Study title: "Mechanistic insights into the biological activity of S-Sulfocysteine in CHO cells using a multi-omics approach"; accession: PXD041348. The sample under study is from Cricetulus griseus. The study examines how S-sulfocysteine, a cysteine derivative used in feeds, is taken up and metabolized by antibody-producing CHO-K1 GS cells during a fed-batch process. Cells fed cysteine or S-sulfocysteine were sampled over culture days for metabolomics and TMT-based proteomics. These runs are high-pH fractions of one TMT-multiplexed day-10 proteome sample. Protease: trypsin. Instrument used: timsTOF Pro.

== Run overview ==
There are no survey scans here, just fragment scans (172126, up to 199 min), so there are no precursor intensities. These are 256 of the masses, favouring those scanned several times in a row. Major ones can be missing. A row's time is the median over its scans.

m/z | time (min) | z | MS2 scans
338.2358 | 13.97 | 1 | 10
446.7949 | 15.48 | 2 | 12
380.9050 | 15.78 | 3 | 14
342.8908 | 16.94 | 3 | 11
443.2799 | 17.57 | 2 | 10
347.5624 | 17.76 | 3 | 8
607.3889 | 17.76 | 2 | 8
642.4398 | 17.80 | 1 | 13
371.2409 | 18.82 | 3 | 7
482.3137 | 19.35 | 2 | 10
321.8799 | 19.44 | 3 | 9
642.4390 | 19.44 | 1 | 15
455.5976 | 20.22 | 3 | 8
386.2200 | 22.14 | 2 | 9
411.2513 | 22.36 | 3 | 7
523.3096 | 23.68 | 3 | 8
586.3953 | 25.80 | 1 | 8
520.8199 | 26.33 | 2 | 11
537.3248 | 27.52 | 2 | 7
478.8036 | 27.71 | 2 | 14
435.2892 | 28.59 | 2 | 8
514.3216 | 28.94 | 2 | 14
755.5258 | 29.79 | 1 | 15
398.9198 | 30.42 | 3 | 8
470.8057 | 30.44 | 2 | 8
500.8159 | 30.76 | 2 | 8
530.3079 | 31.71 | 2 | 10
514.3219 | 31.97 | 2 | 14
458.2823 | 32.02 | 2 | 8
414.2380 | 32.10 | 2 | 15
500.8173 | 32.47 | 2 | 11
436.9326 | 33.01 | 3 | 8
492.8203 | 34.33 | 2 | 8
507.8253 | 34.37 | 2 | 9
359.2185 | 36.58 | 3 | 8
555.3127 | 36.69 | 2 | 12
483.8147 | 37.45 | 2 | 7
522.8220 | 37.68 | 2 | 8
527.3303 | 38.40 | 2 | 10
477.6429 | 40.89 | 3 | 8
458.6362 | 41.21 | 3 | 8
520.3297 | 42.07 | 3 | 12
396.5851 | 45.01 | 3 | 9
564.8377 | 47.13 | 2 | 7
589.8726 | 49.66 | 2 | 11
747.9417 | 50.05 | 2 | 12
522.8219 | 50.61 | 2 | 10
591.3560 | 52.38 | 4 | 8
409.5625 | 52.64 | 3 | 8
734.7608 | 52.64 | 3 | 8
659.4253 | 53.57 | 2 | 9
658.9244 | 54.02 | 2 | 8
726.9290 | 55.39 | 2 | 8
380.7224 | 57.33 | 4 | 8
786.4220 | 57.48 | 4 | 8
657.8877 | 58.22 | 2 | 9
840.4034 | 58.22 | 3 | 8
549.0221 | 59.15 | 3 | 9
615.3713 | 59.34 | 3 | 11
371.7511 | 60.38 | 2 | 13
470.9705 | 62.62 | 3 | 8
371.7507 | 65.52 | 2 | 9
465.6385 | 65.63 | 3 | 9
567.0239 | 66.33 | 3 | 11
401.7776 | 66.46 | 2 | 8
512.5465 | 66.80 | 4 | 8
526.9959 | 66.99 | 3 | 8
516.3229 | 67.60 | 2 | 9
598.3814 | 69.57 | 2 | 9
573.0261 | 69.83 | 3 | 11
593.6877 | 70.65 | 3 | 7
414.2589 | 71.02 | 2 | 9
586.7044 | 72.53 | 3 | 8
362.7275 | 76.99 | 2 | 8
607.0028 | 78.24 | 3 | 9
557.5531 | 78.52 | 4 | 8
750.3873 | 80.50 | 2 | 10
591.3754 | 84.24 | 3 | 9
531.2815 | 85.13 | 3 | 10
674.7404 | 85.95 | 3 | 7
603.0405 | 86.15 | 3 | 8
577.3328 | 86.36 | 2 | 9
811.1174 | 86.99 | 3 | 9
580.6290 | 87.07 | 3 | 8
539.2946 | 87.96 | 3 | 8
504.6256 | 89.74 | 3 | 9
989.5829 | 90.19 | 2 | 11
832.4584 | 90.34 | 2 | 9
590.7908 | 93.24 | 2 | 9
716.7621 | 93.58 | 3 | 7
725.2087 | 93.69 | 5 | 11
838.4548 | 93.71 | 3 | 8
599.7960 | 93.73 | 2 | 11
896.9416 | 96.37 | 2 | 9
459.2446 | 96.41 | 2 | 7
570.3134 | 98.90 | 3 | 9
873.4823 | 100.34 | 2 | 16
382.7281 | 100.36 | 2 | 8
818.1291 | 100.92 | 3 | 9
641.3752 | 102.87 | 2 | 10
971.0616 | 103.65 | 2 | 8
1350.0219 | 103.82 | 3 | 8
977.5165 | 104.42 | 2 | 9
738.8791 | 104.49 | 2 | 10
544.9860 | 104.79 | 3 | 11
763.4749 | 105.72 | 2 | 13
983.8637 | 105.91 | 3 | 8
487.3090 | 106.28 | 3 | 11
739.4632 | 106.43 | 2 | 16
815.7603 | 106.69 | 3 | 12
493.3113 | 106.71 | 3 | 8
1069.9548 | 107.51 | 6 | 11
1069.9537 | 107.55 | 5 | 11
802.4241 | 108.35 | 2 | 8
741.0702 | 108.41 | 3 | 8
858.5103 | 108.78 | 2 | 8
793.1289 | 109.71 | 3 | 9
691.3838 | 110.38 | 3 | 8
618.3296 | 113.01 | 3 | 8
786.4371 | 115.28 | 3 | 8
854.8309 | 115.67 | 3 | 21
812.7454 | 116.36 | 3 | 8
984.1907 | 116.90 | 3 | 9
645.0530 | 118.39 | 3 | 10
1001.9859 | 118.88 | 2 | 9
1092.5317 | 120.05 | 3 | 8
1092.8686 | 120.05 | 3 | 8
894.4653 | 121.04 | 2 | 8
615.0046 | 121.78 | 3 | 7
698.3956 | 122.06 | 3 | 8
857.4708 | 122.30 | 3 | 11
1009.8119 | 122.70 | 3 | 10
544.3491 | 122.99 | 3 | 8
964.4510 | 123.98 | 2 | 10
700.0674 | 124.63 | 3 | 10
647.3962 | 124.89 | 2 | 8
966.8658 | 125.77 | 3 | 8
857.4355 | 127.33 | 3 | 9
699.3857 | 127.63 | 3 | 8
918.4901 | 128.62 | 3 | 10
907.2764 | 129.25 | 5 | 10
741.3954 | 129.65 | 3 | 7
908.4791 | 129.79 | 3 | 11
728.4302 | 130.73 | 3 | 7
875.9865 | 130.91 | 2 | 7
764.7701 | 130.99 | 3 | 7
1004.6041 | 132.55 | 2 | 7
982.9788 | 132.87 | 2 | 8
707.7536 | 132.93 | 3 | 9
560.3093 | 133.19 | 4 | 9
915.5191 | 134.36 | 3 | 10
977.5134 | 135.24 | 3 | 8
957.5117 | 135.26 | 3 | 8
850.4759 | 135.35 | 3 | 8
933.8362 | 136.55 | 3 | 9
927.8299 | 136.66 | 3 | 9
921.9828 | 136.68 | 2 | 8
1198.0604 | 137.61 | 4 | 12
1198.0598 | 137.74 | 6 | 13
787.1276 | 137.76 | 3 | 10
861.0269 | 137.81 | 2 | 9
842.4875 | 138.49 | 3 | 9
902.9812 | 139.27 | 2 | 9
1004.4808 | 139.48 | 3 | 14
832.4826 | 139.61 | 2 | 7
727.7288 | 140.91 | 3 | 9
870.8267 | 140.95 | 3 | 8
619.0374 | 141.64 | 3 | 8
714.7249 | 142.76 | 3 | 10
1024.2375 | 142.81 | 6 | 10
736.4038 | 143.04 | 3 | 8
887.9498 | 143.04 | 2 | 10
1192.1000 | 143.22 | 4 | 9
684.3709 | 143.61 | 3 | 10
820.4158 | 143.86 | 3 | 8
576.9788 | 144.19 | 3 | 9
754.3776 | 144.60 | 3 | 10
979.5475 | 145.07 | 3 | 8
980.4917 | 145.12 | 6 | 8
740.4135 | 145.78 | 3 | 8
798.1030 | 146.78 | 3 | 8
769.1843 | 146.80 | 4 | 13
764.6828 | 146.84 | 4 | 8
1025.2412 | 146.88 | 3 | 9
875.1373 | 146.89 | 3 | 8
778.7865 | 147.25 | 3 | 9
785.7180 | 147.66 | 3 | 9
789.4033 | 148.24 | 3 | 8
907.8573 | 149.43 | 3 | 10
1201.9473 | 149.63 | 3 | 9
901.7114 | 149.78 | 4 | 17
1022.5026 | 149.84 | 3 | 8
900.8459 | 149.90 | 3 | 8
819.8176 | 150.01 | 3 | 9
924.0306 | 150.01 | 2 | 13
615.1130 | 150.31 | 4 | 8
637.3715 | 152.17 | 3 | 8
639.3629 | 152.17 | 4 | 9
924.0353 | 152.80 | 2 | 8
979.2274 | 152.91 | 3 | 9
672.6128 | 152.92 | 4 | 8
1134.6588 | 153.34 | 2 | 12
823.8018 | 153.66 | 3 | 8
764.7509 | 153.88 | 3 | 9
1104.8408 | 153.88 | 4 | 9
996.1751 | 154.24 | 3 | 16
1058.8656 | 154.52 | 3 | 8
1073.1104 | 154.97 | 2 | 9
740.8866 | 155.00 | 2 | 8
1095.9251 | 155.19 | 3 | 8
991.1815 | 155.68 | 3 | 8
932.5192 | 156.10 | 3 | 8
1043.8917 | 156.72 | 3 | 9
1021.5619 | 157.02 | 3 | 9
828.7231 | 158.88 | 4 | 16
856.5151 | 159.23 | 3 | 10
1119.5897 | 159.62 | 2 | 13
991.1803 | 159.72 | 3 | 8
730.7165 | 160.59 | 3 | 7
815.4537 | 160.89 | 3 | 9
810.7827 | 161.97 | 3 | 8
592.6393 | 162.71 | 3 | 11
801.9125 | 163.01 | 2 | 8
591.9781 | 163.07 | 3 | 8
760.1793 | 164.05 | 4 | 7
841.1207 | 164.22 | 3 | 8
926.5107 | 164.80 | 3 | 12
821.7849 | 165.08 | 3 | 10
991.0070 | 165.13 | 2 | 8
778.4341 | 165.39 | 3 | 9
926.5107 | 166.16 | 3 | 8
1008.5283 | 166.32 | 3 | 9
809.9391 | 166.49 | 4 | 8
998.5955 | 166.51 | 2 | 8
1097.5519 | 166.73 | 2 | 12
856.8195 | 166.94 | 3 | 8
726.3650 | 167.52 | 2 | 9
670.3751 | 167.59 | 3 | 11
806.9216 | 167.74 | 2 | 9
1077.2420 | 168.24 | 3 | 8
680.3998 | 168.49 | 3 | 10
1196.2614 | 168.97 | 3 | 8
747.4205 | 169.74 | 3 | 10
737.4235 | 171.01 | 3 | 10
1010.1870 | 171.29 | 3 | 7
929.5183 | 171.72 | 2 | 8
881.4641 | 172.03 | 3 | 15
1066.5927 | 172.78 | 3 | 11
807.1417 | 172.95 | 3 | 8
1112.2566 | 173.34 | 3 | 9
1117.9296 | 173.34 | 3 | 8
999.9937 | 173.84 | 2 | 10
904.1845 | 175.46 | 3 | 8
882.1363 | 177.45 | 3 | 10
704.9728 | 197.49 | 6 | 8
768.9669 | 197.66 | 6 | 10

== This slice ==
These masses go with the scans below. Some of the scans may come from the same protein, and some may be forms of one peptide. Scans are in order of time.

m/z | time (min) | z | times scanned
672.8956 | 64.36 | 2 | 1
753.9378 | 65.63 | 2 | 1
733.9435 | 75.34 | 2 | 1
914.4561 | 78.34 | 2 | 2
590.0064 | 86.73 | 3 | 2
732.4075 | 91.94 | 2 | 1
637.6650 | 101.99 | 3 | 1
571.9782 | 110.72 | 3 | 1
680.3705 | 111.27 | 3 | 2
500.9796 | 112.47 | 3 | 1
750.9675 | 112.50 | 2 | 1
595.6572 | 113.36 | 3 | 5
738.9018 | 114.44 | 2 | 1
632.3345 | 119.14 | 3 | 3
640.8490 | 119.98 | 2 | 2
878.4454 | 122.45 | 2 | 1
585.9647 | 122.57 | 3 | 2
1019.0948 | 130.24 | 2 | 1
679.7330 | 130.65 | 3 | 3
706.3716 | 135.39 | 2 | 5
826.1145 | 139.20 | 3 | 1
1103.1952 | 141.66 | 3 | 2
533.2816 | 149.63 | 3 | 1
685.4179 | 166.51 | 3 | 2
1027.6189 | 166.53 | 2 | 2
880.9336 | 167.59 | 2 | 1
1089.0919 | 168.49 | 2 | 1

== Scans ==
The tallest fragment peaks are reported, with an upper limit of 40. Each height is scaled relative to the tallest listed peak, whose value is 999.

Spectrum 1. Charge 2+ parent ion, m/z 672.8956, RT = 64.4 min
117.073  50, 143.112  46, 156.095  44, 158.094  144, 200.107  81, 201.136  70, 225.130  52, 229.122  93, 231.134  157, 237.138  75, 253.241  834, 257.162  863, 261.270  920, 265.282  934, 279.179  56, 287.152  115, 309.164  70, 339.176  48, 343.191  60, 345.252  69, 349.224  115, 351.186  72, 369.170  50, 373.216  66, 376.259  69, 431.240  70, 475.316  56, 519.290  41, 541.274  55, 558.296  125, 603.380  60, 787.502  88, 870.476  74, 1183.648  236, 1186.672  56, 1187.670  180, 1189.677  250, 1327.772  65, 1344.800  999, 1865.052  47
Fragment matches: 558.296 = y5+, 870.476 = y8+, 376.259 = b1+, 475.316 = b2+, 603.380 = b3+, 787.502 = b5+, 158.094 = y1-NH3+, 541.274 = y5-NH3+, 1344.800 = precursor+
Assignment: (tmtpro)-AVQALPSQAR
Confidence in the match: tentative
Source protein: Syntaxin-16 (Stx16, G3GWU0), if the peptide is right

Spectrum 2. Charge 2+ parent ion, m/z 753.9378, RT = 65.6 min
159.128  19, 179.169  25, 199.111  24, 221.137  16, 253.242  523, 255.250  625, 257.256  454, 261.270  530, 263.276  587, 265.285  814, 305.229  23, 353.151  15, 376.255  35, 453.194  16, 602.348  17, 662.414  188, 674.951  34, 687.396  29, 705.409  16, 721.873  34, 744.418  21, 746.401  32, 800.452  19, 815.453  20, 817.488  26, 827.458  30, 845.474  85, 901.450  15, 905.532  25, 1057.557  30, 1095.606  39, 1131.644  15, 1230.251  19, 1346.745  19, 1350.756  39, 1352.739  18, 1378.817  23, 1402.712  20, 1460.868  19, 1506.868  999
Fragment matches: 662.414 = y3+, 905.532 = y6+, 1131.644 = y8+, 376.255 = b1+, 602.348 = b3+, 746.401 = b5+, 845.474 = b6+, 827.458 = b6-H2O+
Assignment: (tmtpro)-APEGSVPNK(tmtpro)
Confidence in the match: tentative
Source protein: Ras GTPase-activating protein-binding protein 2 (H671_1g3433, A0A061IHV8), if the peptide is right

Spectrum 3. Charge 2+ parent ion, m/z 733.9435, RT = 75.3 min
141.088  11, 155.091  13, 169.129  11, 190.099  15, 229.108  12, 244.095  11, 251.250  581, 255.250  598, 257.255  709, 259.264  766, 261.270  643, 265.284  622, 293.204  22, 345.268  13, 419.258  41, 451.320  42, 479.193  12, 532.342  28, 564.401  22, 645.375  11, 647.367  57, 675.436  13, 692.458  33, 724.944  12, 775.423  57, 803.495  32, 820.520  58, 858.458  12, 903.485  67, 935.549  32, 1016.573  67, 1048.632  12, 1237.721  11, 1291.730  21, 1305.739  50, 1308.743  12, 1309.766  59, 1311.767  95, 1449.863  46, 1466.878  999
Fragment matches: 451.320 = y1+, 564.401 = y2+, 692.458 = y3+, 820.520 = y4+, 935.549 = y5+, 1048.632 = y6+, 419.258 = b1+, 532.342 = b2+, 647.367 = b3+, 775.423 = b4+, 903.485 = b5+, 1016.573 = b6+, 675.436 = y3-NH3+, 803.495 = y4-NH3+, 724.944 = precursor-H2O++, 1466.878 = precursor+
Assignment: (tmtpro)-NIDQQIK(tmtpro)
Confidence in the match: good
Source protein: Pre-mRNA-splicing factor 38B (Prpf38b, A0A061INW6)

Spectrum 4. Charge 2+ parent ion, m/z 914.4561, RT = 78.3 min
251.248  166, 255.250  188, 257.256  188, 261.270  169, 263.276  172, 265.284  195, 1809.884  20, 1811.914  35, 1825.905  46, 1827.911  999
Fragment matches: 1827.911 = precursor+
Assignment: (tmtpro)-TNGMC(cam)SVC(cam)YK(tmtpro)
Confidence in the match: tentative
Source protein: AN1-type zinc finger protein 5 (Zfand5, G3IGW8), if the peptide is right

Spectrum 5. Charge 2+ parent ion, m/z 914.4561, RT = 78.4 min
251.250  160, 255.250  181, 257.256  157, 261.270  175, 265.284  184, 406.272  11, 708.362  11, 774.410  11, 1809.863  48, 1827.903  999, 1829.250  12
Fragment matches: 774.410 = y3+, 708.362 = b4+, 1827.903 = precursor+
Assignment: (tmtpro)-TNGMC(cam)SVC(cam)YK(tmtpro)
Confidence in the match: tentative
Source protein: AN1-type zinc finger protein 5 (Zfand5, G3IGW8), if the peptide is right

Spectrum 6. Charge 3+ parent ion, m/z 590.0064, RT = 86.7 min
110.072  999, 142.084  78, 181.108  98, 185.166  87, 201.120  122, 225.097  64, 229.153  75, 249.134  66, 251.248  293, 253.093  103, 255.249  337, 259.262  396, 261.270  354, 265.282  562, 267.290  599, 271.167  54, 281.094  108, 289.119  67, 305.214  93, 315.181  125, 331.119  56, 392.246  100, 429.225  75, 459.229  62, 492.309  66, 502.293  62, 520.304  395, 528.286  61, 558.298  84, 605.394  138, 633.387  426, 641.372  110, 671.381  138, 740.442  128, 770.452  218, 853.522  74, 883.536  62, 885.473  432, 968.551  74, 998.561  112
Fragment matches: 459.229 = y5+, 558.298 = y6+, 671.381 = y7+, 883.536 = y9+, 392.246 = b1+, 520.304 = b2+, 633.387 = b3+, 770.452 = b4+, 885.473 = b5+, 998.561 = b6+, 502.293 = b2-H2O+, 492.309 = a2+, 605.394 = a3+, 225.097 = int HD-CO, 253.093 = int HD, 110.072 = imm H, 305.214 = cleaved tag
Assignment: (tmtpro)-SQIHDIVLVGGST(-h2o)R
Confidence in the match: tentative
Other candidates: (tmtpro)-SQIHDIVLVGGS(-h2o)TR [speculative]
Source protein: Heat shock cognate 71 kDa protein (HSPA8, P19378)

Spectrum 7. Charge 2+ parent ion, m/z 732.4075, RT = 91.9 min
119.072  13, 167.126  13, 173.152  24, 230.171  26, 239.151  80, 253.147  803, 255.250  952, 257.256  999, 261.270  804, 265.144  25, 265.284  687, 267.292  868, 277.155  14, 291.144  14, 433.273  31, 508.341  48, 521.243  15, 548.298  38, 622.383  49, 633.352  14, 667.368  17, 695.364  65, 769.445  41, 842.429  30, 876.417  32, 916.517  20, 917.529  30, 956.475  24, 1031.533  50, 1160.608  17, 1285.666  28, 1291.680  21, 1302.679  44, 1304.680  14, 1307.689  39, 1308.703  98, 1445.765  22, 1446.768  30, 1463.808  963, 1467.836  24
Fragment matches: 508.341 = y2+, 622.383 = y3+, 769.445 = y4+, 916.517 = y5+, 1031.533 = y6+, 433.273 = b1+, 548.298 = b2+, 695.364 = b3+, 842.429 = b4+, 956.475 = b5+, 667.368 = a3+, 1463.808 = precursor+
Assignment: (tmtpro)-QDFFNGK(tmtpro)
Confidence in the match: fair
Source protein: Heat shock cognate 71 kDa protein (HSPA8, P19378), if the peptide is right

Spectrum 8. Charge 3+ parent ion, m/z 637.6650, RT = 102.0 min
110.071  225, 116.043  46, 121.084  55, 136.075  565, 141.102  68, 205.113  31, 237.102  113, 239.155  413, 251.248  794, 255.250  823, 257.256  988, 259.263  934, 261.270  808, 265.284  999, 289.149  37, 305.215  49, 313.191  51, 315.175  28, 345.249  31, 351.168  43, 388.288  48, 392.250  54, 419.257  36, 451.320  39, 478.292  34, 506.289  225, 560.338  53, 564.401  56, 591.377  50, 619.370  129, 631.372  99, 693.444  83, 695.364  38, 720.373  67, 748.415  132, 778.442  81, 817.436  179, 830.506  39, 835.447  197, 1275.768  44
Fragment matches: 451.320 = y1+, 695.364 = y3+, 419.257 = b1+, 506.289 = b2+, 619.370 = b3+, 748.415 = b4+, 835.447 = b5+, 631.372 = y3-CH4SO+, 778.442 = y4-CH4SO+, 817.436 = b5-H2O+, 478.292 = a2+, 591.377 = a3+, 136.075 = imm Y, 305.215 = cleaved tag
Assignment: (tmtpro)-NSLESYAFN(-nh3)M(ox)K(tmtpro)
Confidence in the match: fair
Source protein: Heat shock cognate 71 kDa protein (HSPA8, P19378), if the peptide is right

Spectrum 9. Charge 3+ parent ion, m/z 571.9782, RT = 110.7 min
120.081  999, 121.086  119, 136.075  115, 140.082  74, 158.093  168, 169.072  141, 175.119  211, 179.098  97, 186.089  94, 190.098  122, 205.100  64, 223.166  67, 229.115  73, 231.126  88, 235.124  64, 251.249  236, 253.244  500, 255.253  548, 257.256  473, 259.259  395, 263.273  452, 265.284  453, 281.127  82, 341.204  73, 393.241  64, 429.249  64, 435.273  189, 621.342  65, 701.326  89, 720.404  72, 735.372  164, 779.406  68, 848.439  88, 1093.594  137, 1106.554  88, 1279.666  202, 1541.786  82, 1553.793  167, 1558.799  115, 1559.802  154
Fragment matches: 175.119 = y1+, 435.273 = y3+, 621.342 = y5+, 735.372 = y6+, 1106.554 = y9+, 1093.594 = b6+, 1279.666 = b8+, 158.093 = y1-NH3+, 720.404 = b3-NH3+, 120.081 = imm F, 121.086 = imm F isotope
Assignment: (tmtpro)-RFEELNADLFR
Confidence in the match: firm
Source protein: Heat shock cognate 71 kDa protein (HSPA8, P19378)

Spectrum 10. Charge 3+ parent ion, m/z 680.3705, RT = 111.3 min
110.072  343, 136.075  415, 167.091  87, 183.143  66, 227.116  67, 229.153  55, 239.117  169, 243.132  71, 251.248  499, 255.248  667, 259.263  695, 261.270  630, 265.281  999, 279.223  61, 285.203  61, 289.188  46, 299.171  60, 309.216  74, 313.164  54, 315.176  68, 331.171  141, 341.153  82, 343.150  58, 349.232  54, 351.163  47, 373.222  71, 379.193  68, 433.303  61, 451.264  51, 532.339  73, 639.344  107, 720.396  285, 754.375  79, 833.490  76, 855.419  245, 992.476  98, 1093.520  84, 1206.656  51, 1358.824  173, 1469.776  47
Fragment matches: 451.264 = y3+, 639.344 = y5+, 754.375 = y6+, 855.419 = y7+, 992.476 = y8+, 1093.520 = y9+, 532.339 = b2+, 720.396 = b4+, 833.490 = b5+, 1469.776 = b11-H2O+, 110.072 = imm H, 136.075 = imm Y
Assignment: (tmtpro)-QVMGLITHTDSTYIR
Confidence in the match: firm
Source protein: Pre-mRNA-splicing factor 38B (Prpf38b, A0A061INW6)

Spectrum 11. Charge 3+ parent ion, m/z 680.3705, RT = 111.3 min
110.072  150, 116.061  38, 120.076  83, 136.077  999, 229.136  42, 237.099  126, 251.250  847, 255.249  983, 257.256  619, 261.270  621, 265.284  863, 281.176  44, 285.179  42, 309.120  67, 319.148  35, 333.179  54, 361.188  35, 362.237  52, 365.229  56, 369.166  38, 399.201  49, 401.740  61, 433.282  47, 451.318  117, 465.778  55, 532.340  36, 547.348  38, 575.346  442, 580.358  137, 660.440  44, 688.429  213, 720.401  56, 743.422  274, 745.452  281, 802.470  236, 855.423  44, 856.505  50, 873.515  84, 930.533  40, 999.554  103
The same precursor as scan 10 and at about the same time. Recurring here: scan 10's b2+, b4+ and y7+.
Fragment matches: 855.423 = y7+, 532.340 = b2+, 720.401 = b4+, 110.072 = imm H, 136.077 = imm Y
Assignment: (tmtpro)-QVMGLITHTDSTYIR
Confidence in the match: tentative
Source protein: Pre-mRNA-splicing factor 38B (Prpf38b, A0A061INW6), if the peptide is right

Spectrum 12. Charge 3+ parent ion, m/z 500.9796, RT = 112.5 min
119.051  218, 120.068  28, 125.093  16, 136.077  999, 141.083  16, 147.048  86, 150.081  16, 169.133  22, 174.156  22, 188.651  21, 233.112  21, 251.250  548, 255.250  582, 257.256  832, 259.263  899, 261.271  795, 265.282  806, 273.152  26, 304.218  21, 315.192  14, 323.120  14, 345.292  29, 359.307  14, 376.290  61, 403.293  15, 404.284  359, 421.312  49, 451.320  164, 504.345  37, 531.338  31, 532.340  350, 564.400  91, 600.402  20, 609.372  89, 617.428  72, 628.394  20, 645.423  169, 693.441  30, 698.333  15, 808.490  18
Fragment matches: 451.320 = y1+, 564.400 = y2+, 693.441 = y3+, 404.284 = b1+, 532.340 = b2+, 645.423 = b3+, 808.490 = b4+, 628.394 = b3-NH3+, 376.290 = a1+, 504.345 = a2+, 617.428 = a3+, 136.077 = imm Y
Assignment: (tmtpro)-VQLYELK(tmtpro)
Confidence in the match: good
Source protein: Pre-mRNA-splicing factor 38B (Prpf38b, A0A061INW6)

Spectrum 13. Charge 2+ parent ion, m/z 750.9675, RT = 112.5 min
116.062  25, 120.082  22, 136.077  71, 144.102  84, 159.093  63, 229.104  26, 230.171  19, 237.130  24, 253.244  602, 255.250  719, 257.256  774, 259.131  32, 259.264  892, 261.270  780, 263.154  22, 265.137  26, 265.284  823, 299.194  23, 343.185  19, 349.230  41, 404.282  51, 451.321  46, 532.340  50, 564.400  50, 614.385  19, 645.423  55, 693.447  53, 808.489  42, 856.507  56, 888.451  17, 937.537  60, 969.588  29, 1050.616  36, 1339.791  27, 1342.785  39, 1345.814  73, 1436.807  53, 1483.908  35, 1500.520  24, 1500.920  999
Same neutral mass as scan 12, at another charge and at about the same time. The peaks in common include that scan's b1+, b2+, b3+, b4+, y1+, y2+ and y3+.
Fragment matches: 451.321 = y1+, 564.400 = y2+, 693.447 = y3+, 856.507 = y4+, 969.588 = y5+, 404.282 = b1+, 532.340 = b2+, 645.423 = b3+, 808.489 = b4+, 937.537 = b5+, 1050.616 = b6+, 1500.920 = precursor+, 136.077 = imm Y
Assignment: (tmtpro)-VQLYELK(tmtpro)
Confidence in the match: good
Source protein: Pre-mRNA-splicing factor 38B (Prpf38b, A0A061INW6)

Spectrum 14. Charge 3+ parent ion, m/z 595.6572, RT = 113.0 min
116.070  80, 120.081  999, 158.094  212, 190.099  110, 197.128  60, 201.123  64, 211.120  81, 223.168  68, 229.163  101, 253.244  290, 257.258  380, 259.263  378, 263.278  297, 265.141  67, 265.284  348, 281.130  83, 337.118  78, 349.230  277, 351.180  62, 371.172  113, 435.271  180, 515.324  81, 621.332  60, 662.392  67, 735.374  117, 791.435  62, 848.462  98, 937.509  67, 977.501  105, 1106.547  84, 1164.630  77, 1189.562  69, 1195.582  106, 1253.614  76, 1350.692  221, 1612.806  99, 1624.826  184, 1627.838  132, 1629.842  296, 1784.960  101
Relative to scan 9, this peptide measures about 71.04 Da heavier. Shared peaks include scan 9's y3+, y5+, y6+ and y9+. Moved by the same mass: that scan's b6+ to 1164.630 (b7+ here), b8+ to 1350.692 (b9+ here).
Fragment matches: 435.271 = y3+, 621.332 = y5+, 735.374 = y6+, 848.462 = y7+, 977.501 = y8+, 1106.547 = y9+, 1253.614 = y10+, 937.509 = b5+, 1164.630 = b7+, 1350.692 = b9+, 158.094 = y1-NH3+, 515.324 = b2-NH3+, 662.392 = b3-NH3+, 791.435 = b4-NH3+, 1784.960 = precursor+, 120.081 = imm F
Assignment: (tmtpro)-ARFEELNADLFR
Confidence in the match: firm
Source protein: Heat shock cognate 71 kDa protein (HSPA8, P19378)

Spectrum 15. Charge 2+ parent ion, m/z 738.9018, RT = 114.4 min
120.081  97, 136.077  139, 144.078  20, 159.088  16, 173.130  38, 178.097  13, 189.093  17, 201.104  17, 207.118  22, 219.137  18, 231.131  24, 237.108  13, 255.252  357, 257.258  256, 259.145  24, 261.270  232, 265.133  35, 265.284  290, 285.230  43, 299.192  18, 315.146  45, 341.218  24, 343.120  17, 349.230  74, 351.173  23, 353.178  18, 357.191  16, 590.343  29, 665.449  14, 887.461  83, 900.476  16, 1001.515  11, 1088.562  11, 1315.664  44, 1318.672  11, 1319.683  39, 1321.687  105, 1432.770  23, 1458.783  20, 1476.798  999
Fragment matches: 887.461 = y7+, 590.343 = b3+, 900.476 = b5+, 1001.515 = b6+, 1088.562 = b7+, 259.145 = y2-NH3+, 1476.798 = precursor+, 120.081 = imm F, 136.077 = imm Y
Assignment: (tmtpro)-GIDFYTSITR
Confidence in the match: tentative
Source protein: Heat shock cognate 71 kDa protein (HSPA8, P19378), if the peptide is right

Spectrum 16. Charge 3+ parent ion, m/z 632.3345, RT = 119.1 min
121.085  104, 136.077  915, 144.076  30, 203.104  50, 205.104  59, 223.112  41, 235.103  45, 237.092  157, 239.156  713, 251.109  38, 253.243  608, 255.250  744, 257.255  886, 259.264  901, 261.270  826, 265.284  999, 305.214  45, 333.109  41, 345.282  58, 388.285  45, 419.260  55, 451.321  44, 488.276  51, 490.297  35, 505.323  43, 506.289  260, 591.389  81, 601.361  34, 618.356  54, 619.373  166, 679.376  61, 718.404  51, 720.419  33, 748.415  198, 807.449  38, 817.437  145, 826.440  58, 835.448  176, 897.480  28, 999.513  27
Fragment matches: 451.321 = y1+, 679.376 = y3+, 826.440 = y4+, 897.480 = y5+, 419.260 = b1+, 506.289 = b2+, 619.373 = b3+, 748.415 = b4+, 835.448 = b5+, 488.276 = b2-H2O+, 601.361 = b3-H2O+, 817.437 = b5-H2O+, 720.419 = a4+, 807.449 = a5+, 136.077 = imm Y, 305.214 = cleaved tag
Assignment: (tmtpro)-NSLESYAFN(-nh3)MK(tmtpro)
Confidence in the match: fair
Source protein: Heat shock cognate 71 kDa protein (HSPA8, P19378), if the peptide is right

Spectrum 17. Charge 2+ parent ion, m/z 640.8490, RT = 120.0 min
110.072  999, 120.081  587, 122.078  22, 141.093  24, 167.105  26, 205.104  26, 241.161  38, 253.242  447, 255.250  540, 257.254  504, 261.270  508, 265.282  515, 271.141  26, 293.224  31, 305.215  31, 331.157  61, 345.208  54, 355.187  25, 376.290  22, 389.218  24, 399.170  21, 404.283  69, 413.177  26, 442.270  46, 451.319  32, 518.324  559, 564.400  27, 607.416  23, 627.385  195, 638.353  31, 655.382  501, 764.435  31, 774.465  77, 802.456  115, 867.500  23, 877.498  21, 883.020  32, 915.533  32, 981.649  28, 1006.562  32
Fragment matches: 404.283 = b1+, 518.324 = b2+, 655.382 = b3+, 802.456 = b4+, 915.533 = b5+, 638.353 = b3-NH3+, 376.290 = a1+, 627.385 = a3+, 110.072 = imm H, 120.081 = imm F, 305.215 = cleaved tag
Assignment: (tmtpro)-VNHFIAEF
Confidence in the match: good
Source protein: Heat shock cognate 71 kDa protein (HSPA8, P19378)

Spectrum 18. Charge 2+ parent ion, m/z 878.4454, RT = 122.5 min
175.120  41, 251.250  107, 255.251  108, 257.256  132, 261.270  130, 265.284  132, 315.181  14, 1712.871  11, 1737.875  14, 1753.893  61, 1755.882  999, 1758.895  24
Fragment matches: 175.120 = y1+, 1755.882 = precursor+
Assignment: (tmtpro)-AGGGC(cam)VMTIGEMLR
Confidence in the match: tentative
Source protein: Pre-mRNA-splicing factor 38B (Prpf38b, A0A061INW6), if the peptide is right

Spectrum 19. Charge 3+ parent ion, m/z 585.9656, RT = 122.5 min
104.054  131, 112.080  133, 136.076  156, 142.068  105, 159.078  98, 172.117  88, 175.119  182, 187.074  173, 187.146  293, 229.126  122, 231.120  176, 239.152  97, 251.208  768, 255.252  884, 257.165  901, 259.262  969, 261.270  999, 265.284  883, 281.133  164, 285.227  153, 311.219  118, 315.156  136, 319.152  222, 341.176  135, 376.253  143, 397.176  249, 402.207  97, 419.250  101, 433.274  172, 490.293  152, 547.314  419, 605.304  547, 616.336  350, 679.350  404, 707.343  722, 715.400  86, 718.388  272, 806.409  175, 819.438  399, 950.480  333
Fragment matches: 175.119 = y1+, 419.250 = y3+, 605.304 = y5+, 718.388 = y6+, 819.438 = y7+, 950.480 = y8+, 376.253 = b1+, 433.274 = b2+, 490.293 = b3+, 547.314 = b4+, 707.343 = b5+, 806.409 = b6+, 679.350 = a5+, 104.054 = imm M
Assignment: (tmtpro)-AGGGC(cam)VMTIGEMLR
Confidence in the match: firm
Source protein: Pre-mRNA-splicing factor 38B (Prpf38b, A0A061INW6)

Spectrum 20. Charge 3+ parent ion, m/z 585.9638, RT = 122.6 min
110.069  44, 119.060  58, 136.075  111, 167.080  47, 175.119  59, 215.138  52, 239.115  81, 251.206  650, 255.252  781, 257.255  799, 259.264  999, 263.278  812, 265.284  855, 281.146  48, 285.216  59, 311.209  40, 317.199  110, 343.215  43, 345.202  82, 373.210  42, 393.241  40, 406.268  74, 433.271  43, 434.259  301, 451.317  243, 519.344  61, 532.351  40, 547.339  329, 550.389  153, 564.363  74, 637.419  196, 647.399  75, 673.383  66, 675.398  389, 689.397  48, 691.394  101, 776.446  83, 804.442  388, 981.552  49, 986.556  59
Fragment matches: 175.119 = y1+, 433.271 = b2+
Assignment: (tmtpro)-AGGGC(cam)VMTIGEMLR
Confidence in the match: tentative
Other candidates: (tmtpro)-ERTSEEAAC(cam)SRR [speculative]
Source protein: Pre-mRNA-splicing factor 38B (Prpf38b, A0A061INW6), if the peptide is right

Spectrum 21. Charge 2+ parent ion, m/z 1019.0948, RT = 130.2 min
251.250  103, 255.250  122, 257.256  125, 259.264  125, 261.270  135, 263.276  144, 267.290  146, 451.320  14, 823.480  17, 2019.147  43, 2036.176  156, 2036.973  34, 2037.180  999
Fragment matches: 451.320 = y1+, 823.480 = y5+, 2037.180 = precursor+
Assignment: (tmtpro)-IDANGILNVSAVDK(tmtpro)
Confidence in the match: tentative
Source protein: Heat shock cognate 71 kDa protein (HSPA8, P19378), if the peptide is right

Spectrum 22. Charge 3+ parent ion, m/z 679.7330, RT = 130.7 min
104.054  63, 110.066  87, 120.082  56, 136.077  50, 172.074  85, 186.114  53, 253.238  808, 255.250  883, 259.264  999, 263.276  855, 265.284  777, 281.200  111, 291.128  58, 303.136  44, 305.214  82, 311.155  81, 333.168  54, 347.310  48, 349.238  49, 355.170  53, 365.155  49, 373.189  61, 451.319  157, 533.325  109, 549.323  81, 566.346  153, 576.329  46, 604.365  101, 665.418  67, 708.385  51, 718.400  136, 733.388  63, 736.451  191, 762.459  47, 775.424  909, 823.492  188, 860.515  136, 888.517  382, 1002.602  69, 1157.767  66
Fragment matches: 451.319 = y1+, 566.346 = y2+, 665.418 = y3+, 736.451 = y4+, 823.492 = y5+, 533.325 = b2+, 604.365 = b3+, 718.400 = b4+, 775.424 = b5+, 888.517 = b6+, 549.323 = y2-NH3+, 860.515 = a6+, 305.214 = cleaved tag
Assignment: (tmtpro)-IDANGILNVSAVDK(tmtpro)
Confidence in the match: firm
Source protein: Heat shock cognate 71 kDa protein (HSPA8, P19378)

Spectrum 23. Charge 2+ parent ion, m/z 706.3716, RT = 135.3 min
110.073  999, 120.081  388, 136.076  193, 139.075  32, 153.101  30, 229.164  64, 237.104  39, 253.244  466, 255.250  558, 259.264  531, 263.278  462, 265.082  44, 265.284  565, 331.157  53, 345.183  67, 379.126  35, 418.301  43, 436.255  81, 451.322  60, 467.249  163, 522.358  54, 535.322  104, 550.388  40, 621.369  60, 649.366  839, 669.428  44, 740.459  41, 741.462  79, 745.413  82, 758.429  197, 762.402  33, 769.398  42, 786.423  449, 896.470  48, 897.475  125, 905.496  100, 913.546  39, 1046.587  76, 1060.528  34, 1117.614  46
Relative to scan 17, this peptide measures about 131.05 Da heavier. Moved by the same mass: that scan's b1+ to 535.322 (b2+ here), b2+ to 649.366 (b3+ here), b3+ to 786.423 (b4+ here), b5+ to 1046.587 (b6+ here).
Fragment matches: 436.255 = b1+, 535.322 = b2+, 649.366 = b3+, 786.423 = b4+, 467.249 = b5++, 1046.587 = b6+, 1117.614 = b7+, 769.398 = b4-NH3+, 621.369 = a3+, 758.429 = a4+, 110.073 = imm H, 120.081 = imm F
Assignment: (tmtpro)-MVNHFIAEF
Confidence in the match: firm
Source protein: Heat shock cognate 71 kDa protein (HSPA8, P19378)

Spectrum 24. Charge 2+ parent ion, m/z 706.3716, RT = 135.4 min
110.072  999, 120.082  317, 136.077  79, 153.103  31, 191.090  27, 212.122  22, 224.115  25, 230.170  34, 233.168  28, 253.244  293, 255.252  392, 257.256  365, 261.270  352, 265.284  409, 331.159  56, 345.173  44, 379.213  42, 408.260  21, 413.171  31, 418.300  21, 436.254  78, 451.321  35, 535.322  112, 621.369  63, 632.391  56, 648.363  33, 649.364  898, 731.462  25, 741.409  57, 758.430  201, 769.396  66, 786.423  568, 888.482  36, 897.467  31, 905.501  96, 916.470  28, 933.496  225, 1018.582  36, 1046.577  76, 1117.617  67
The same precursor as scan 23 and at about the same time. Shared peaks include scan 23's b1+, b2+, b3+, b4+, b6+ and b7+.
Fragment matches: 436.254 = b1+, 535.322 = b2+, 649.364 = b3+, 786.423 = b4+, 933.496 = b5+, 1046.577 = b6+, 1117.617 = b7+, 769.396 = b4-NH3+, 916.470 = b5-NH3+, 408.260 = a1+, 621.369 = a3+, 758.430 = a4+, 905.501 = a5+, 1018.582 = a6+, 110.072 = imm H, 120.082 = imm F
Assignment: (tmtpro)-MVNHFIAEF
Confidence in the match: firm
Source protein: Heat shock cognate 71 kDa protein (HSPA8, P19378)

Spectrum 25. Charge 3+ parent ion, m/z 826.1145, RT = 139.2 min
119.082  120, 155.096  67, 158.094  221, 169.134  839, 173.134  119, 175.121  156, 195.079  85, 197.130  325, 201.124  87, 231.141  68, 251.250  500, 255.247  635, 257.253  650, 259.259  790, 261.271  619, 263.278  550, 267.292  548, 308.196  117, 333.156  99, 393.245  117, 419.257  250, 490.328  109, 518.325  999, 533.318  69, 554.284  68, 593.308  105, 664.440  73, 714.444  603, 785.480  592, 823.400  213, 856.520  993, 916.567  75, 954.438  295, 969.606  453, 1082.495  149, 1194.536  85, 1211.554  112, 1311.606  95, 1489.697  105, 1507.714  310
Fragment matches: 175.121 = y1+, 593.308 = y5+, 823.400 = y7+, 954.438 = y8+, 1082.495 = y9+, 1311.606 = y11+, 1507.714 = y13+, 419.257 = b1+, 518.325 = b2+, 714.444 = b4+, 785.480 = b5+, 856.520 = b6+, 969.606 = b7+, 158.094 = y1-NH3+, 1489.697 = y13-H2O+, 490.328 = a2+, 169.134 = int VP-CO, 197.130 = int VP, 201.124 = int VT
Assignment: (tmtpro)-NVPVAALPVTQQMTEMSISR
Confidence in the match: firm
Source protein: AN1-type zinc finger protein 5 (Zfand5, G3IGW8)

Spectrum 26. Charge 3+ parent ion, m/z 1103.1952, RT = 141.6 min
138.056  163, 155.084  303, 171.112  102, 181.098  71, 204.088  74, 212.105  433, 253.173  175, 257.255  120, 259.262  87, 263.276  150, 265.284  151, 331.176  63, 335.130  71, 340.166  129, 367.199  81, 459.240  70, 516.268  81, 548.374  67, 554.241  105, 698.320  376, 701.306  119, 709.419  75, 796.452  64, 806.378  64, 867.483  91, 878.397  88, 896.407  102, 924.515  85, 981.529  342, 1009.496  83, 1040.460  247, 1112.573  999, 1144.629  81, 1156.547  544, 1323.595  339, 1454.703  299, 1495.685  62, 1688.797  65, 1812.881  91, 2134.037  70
Fragment matches: 459.240 = y4+, 516.268 = y5+, 1156.547 = y13+, 1495.685 = y18+, 709.419 = b3+, 796.452 = b4+, 867.483 = b5+, 924.515 = b6+, 981.529 = b7+, 1112.573 = b8+, 1454.703 = b12+, 1812.881 = b16+, 1323.595 = y16-H2O+, 2134.037 = b21-H2O+
Assignment: (tmtpro)-LYQSAGGMPGGMPGGFPGGGAPPSGGASSGPTIE
Confidence in the match: good
Source protein: Heat shock cognate 71 kDa protein (HSPA8, P19378)

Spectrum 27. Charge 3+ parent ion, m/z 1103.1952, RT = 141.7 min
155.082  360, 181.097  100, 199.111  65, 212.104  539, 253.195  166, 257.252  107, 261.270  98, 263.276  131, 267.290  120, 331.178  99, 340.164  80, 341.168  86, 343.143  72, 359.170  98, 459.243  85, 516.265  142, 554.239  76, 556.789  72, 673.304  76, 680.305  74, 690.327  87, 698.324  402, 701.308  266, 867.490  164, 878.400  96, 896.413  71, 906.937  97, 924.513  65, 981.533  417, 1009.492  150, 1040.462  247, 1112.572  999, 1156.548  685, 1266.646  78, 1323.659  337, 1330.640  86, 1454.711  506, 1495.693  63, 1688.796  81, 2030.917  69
Same precursor as scan 26 and at about the same time. Recurring here: that scan's b6+, b7+, b8+, b12+, y4+, y5+, y13+ and y18+.
Fragment matches: 459.243 = y4+, 516.265 = y5+, 690.327 = y7+, 1156.548 = y13+, 1495.693 = y18+, 867.490 = b5+, 924.513 = b6+, 981.533 = b7+, 1112.572 = b8+, 1266.646 = b10+, 1323.659 = b11+, 1454.711 = b12+, 155.082 = int PG, 212.104 = int PGG, 340.164 = int PGGGA, 343.143 = int GGMP, 359.170 = int PGGF
Assignment: (tmtpro)-LYQSAGGMPGGMPGGFPGGGAPPSGGASSGPTIE
Confidence in the match: good
Source protein: Heat shock cognate 71 kDa protein (HSPA8, P19378)

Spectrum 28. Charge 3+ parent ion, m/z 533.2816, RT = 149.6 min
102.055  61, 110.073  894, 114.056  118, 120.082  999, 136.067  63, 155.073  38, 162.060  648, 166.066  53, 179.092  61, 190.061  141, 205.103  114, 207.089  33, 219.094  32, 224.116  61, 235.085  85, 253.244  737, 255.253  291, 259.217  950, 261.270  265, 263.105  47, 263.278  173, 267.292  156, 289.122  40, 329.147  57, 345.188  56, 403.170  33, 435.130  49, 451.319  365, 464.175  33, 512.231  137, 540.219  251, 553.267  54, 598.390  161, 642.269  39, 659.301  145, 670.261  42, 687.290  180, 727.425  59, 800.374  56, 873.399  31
Fragment matches: 451.319 = y1+, 598.390 = y2+, 727.425 = y3+, 289.122 = b2+, 403.170 = b3+, 540.219 = b4+, 687.290 = b5+, 800.374 = b6+, 670.261 = b5-NH3+, 162.060 = a1+, 512.231 = a4+, 102.055 = imm E, 110.073 = imm H, 120.082 = imm F
Assignment: (ac)-M(ox)VNHFIAEFK(tmtpro)
Confidence in the match: firm
Source protein: Heat shock cognate 71 kDa protein (HSPA8, P19378)

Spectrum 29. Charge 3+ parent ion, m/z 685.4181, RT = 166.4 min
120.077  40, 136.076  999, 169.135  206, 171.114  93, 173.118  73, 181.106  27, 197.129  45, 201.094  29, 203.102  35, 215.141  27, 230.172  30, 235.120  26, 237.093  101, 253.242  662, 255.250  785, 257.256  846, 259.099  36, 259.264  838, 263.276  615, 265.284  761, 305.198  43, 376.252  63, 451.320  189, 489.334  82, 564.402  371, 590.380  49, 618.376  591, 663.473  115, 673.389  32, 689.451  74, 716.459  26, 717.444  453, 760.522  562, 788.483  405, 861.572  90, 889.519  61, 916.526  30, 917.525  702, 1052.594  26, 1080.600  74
Fragment matches: 451.320 = y1+, 564.402 = y2+, 663.473 = y3+, 760.522 = y4+, 861.572 = y5+, 376.252 = b1+, 489.334 = b2+, 618.376 = b3+, 717.444 = b4+, 788.483 = b5+, 917.525 = b6+, 1080.600 = b7+, 590.380 = a3+, 689.451 = a4+, 1052.594 = a7+, 169.135 = int PV-CO, 171.114 = int VA, 197.129 = int PV, 215.141 = int LT, 136.076 = imm Y
Assignment: (tmtpro)-ALEVAEYLTPVLK(tmtpro)
Confidence in the match: firm
Source protein: Ubiquitin-like-conjugating enzyme ATG3 (Atg3, G3H088)

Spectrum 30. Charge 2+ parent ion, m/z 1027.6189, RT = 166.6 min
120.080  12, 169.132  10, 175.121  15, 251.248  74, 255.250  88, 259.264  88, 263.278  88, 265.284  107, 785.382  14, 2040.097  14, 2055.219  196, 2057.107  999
Fragment matches: nothing assigned
Assignment: (tmtpro)-ALEVAEYLTPVLK(tmtpro)
Confidence in the match: tentative
Source protein: Ubiquitin-like-conjugating enzyme ATG3 (Atg3, G3H088), if the peptide is right

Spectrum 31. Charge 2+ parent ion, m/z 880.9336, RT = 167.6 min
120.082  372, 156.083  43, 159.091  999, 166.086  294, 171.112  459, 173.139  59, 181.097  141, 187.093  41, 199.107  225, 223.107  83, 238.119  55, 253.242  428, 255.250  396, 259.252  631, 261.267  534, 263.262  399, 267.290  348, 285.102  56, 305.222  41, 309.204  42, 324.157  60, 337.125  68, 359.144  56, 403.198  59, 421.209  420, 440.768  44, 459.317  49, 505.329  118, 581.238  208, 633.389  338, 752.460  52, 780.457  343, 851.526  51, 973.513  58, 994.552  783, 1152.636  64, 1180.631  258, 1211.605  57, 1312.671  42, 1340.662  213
Fragment matches: 166.086 = y1+, 223.107 = y2+, 324.157 = y3+, 421.209 = y4+, 581.238 = y5+, 505.329 = b2+, 633.389 = b3+, 780.457 = b4+, 994.552 = b6+, 1180.631 = b7+, 1340.662 = b8+, 403.198 = y4-H2O+, 752.460 = a4+, 1152.636 = a7+, 1312.671 = a8+, 171.112 = int PT-CO, 181.097 = int PT-H2O, 199.107 = int PT, 120.082 = imm F, 159.091 = imm W
Assignment: (tmtpro)-SIQFVDWC(cam)PTGF
Confidence in the match: firm
Source protein: Tubulin alpha-1B chain (TUBA1B, P68361)

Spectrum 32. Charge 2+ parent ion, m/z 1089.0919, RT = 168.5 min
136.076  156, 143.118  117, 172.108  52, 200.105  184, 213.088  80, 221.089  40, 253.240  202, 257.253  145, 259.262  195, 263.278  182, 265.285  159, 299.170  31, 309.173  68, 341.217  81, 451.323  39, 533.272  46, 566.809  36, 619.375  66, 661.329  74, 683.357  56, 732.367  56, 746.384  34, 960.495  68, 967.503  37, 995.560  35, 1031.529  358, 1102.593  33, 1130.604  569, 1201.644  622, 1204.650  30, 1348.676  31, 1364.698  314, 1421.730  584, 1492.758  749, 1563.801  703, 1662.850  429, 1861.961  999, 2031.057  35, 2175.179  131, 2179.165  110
Fragment matches: 619.375 = b3+, 960.495 = b6+, 1031.529 = b7+, 1130.604 = b8+, 1201.644 = b9+, 1364.698 = b10+, 1421.730 = b11+, 1492.758 = b12+, 1563.801 = b13+, 1662.850 = b14+, 1861.961 = b16+, 172.108 = int QA-CO, 200.105 = int QA, 213.088 = int PD, 299.170 = int AVQ, 136.076 = imm Y
Assignment: (tmtpro)-SINPDEAVAYGAAVQAAIL
Confidence in the match: firm
Source protein: Heat shock cognate 71 kDa protein (HSPA8, P19378)

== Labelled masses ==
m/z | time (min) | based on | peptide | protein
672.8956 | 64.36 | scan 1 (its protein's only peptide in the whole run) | (tmtpro)-AVQALPSQAR (uncertain) | Stx16, if the peptide is right (rests on one peptide)
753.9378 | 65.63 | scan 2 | (tmtpro)-APEGSVPNK(tmtpro) (only a guess) | Ras GTPase-activating protein-binding protein 2 (A0A061IHV8), if the peptide is right
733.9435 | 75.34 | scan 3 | (tmtpro)-NIDQQIK(tmtpro) | Prpf38b
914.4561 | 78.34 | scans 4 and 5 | (tmtpro)-TNGMC(cam)SVC(cam)YK(tmtpro) (uncertain) | Zfand5, if the peptide is right
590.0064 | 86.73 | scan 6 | (tmtpro)-SQIHDIVLVGGST(-h2o)R (site uncertain) | HSPA8
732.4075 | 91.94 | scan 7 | (tmtpro)-QDFFNGK(tmtpro) (uncertain) | HSPA8, if the peptide is right
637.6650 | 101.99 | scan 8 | (tmtpro)-NSLESYAFN(-nh3)M(ox)K(tmtpro) (uncertain) | HSPA8, if the peptide is right
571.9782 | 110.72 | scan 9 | (tmtpro)-RFEELNADLFR | HSPA8
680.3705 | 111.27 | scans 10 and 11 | (tmtpro)-QVMGLITHTDSTYIR | Prpf38b
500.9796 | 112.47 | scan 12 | (tmtpro)-VQLYELK(tmtpro) | Prpf38b
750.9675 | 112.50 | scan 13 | (tmtpro)-VQLYELK(tmtpro) | Prpf38b
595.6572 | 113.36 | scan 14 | (tmtpro)-ARFEELNADLFR | HSPA8
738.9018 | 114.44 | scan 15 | (tmtpro)-GIDFYTSITR (uncertain) | HSPA8, if the peptide is right
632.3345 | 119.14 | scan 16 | (tmtpro)-NSLESYAFN(-nh3)MK(tmtpro) (uncertain) | HSPA8, if the peptide is right
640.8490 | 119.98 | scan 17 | (tmtpro)-VNHFIAEF | HSPA8
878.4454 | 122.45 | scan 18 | (tmtpro)-AGGGC(cam)VMTIGEMLR (uncertain) | Prpf38b, if the peptide is right
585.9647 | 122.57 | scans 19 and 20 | (tmtpro)-AGGGC(cam)VMTIGEMLR | Prpf38b
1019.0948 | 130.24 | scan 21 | (tmtpro)-IDANGILNVSAVDK(tmtpro) (uncertain) | HSPA8, if the peptide is right
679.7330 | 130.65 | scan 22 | (tmtpro)-IDANGILNVSAVDK(tmtpro) | HSPA8
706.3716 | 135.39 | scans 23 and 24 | (tmtpro)-MVNHFIAEF | HSPA8
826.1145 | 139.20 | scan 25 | (tmtpro)-NVPVAALPVTQQMTEMSISR | Zfand5
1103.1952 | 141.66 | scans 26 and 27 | (tmtpro)-LYQSAGGMPGGMPGGFPGGGAPPSGGASSGPTIE | HSPA8
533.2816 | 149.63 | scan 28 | (ac)-M(ox)VNHFIAEFK(tmtpro) | HSPA8
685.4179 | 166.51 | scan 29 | (tmtpro)-ALEVAEYLTPVLK(tmtpro) | Atg3
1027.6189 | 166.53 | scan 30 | (tmtpro)-ALEVAEYLTPVLK(tmtpro) (uncertain) | Atg3, if the peptide is right
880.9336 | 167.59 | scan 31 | (tmtpro)-SIQFVDWC(cam)PTGF | TUBA1B
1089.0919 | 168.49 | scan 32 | (tmtpro)-SINPDEAVAYGAAVQAAIL | HSPA8

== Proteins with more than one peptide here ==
- Scans 3, 10, 12, 13 and 19: 4 peptides of Pre-mRNA-splicing factor 38B (Prpf38b, A0A061INW6). These scans cover residues 77-83, 147-161, 195-208 and 231-237 of its 547 residues. Scans 11, 18 and 20 may belong here too.
- Scans 6, 9, 14, 17, 22, 23, 24, 26, 27, 28 and 32: 9 peptides of Heat shock cognate 71 kDa protein (HSPA8, P19378). These scans cover residues 237-246, 300-311, 329-342, 362-380, 480-493 and 610-643 of its 646 residues. Scans 7, 8, 15, 16 and 21 may belong here too.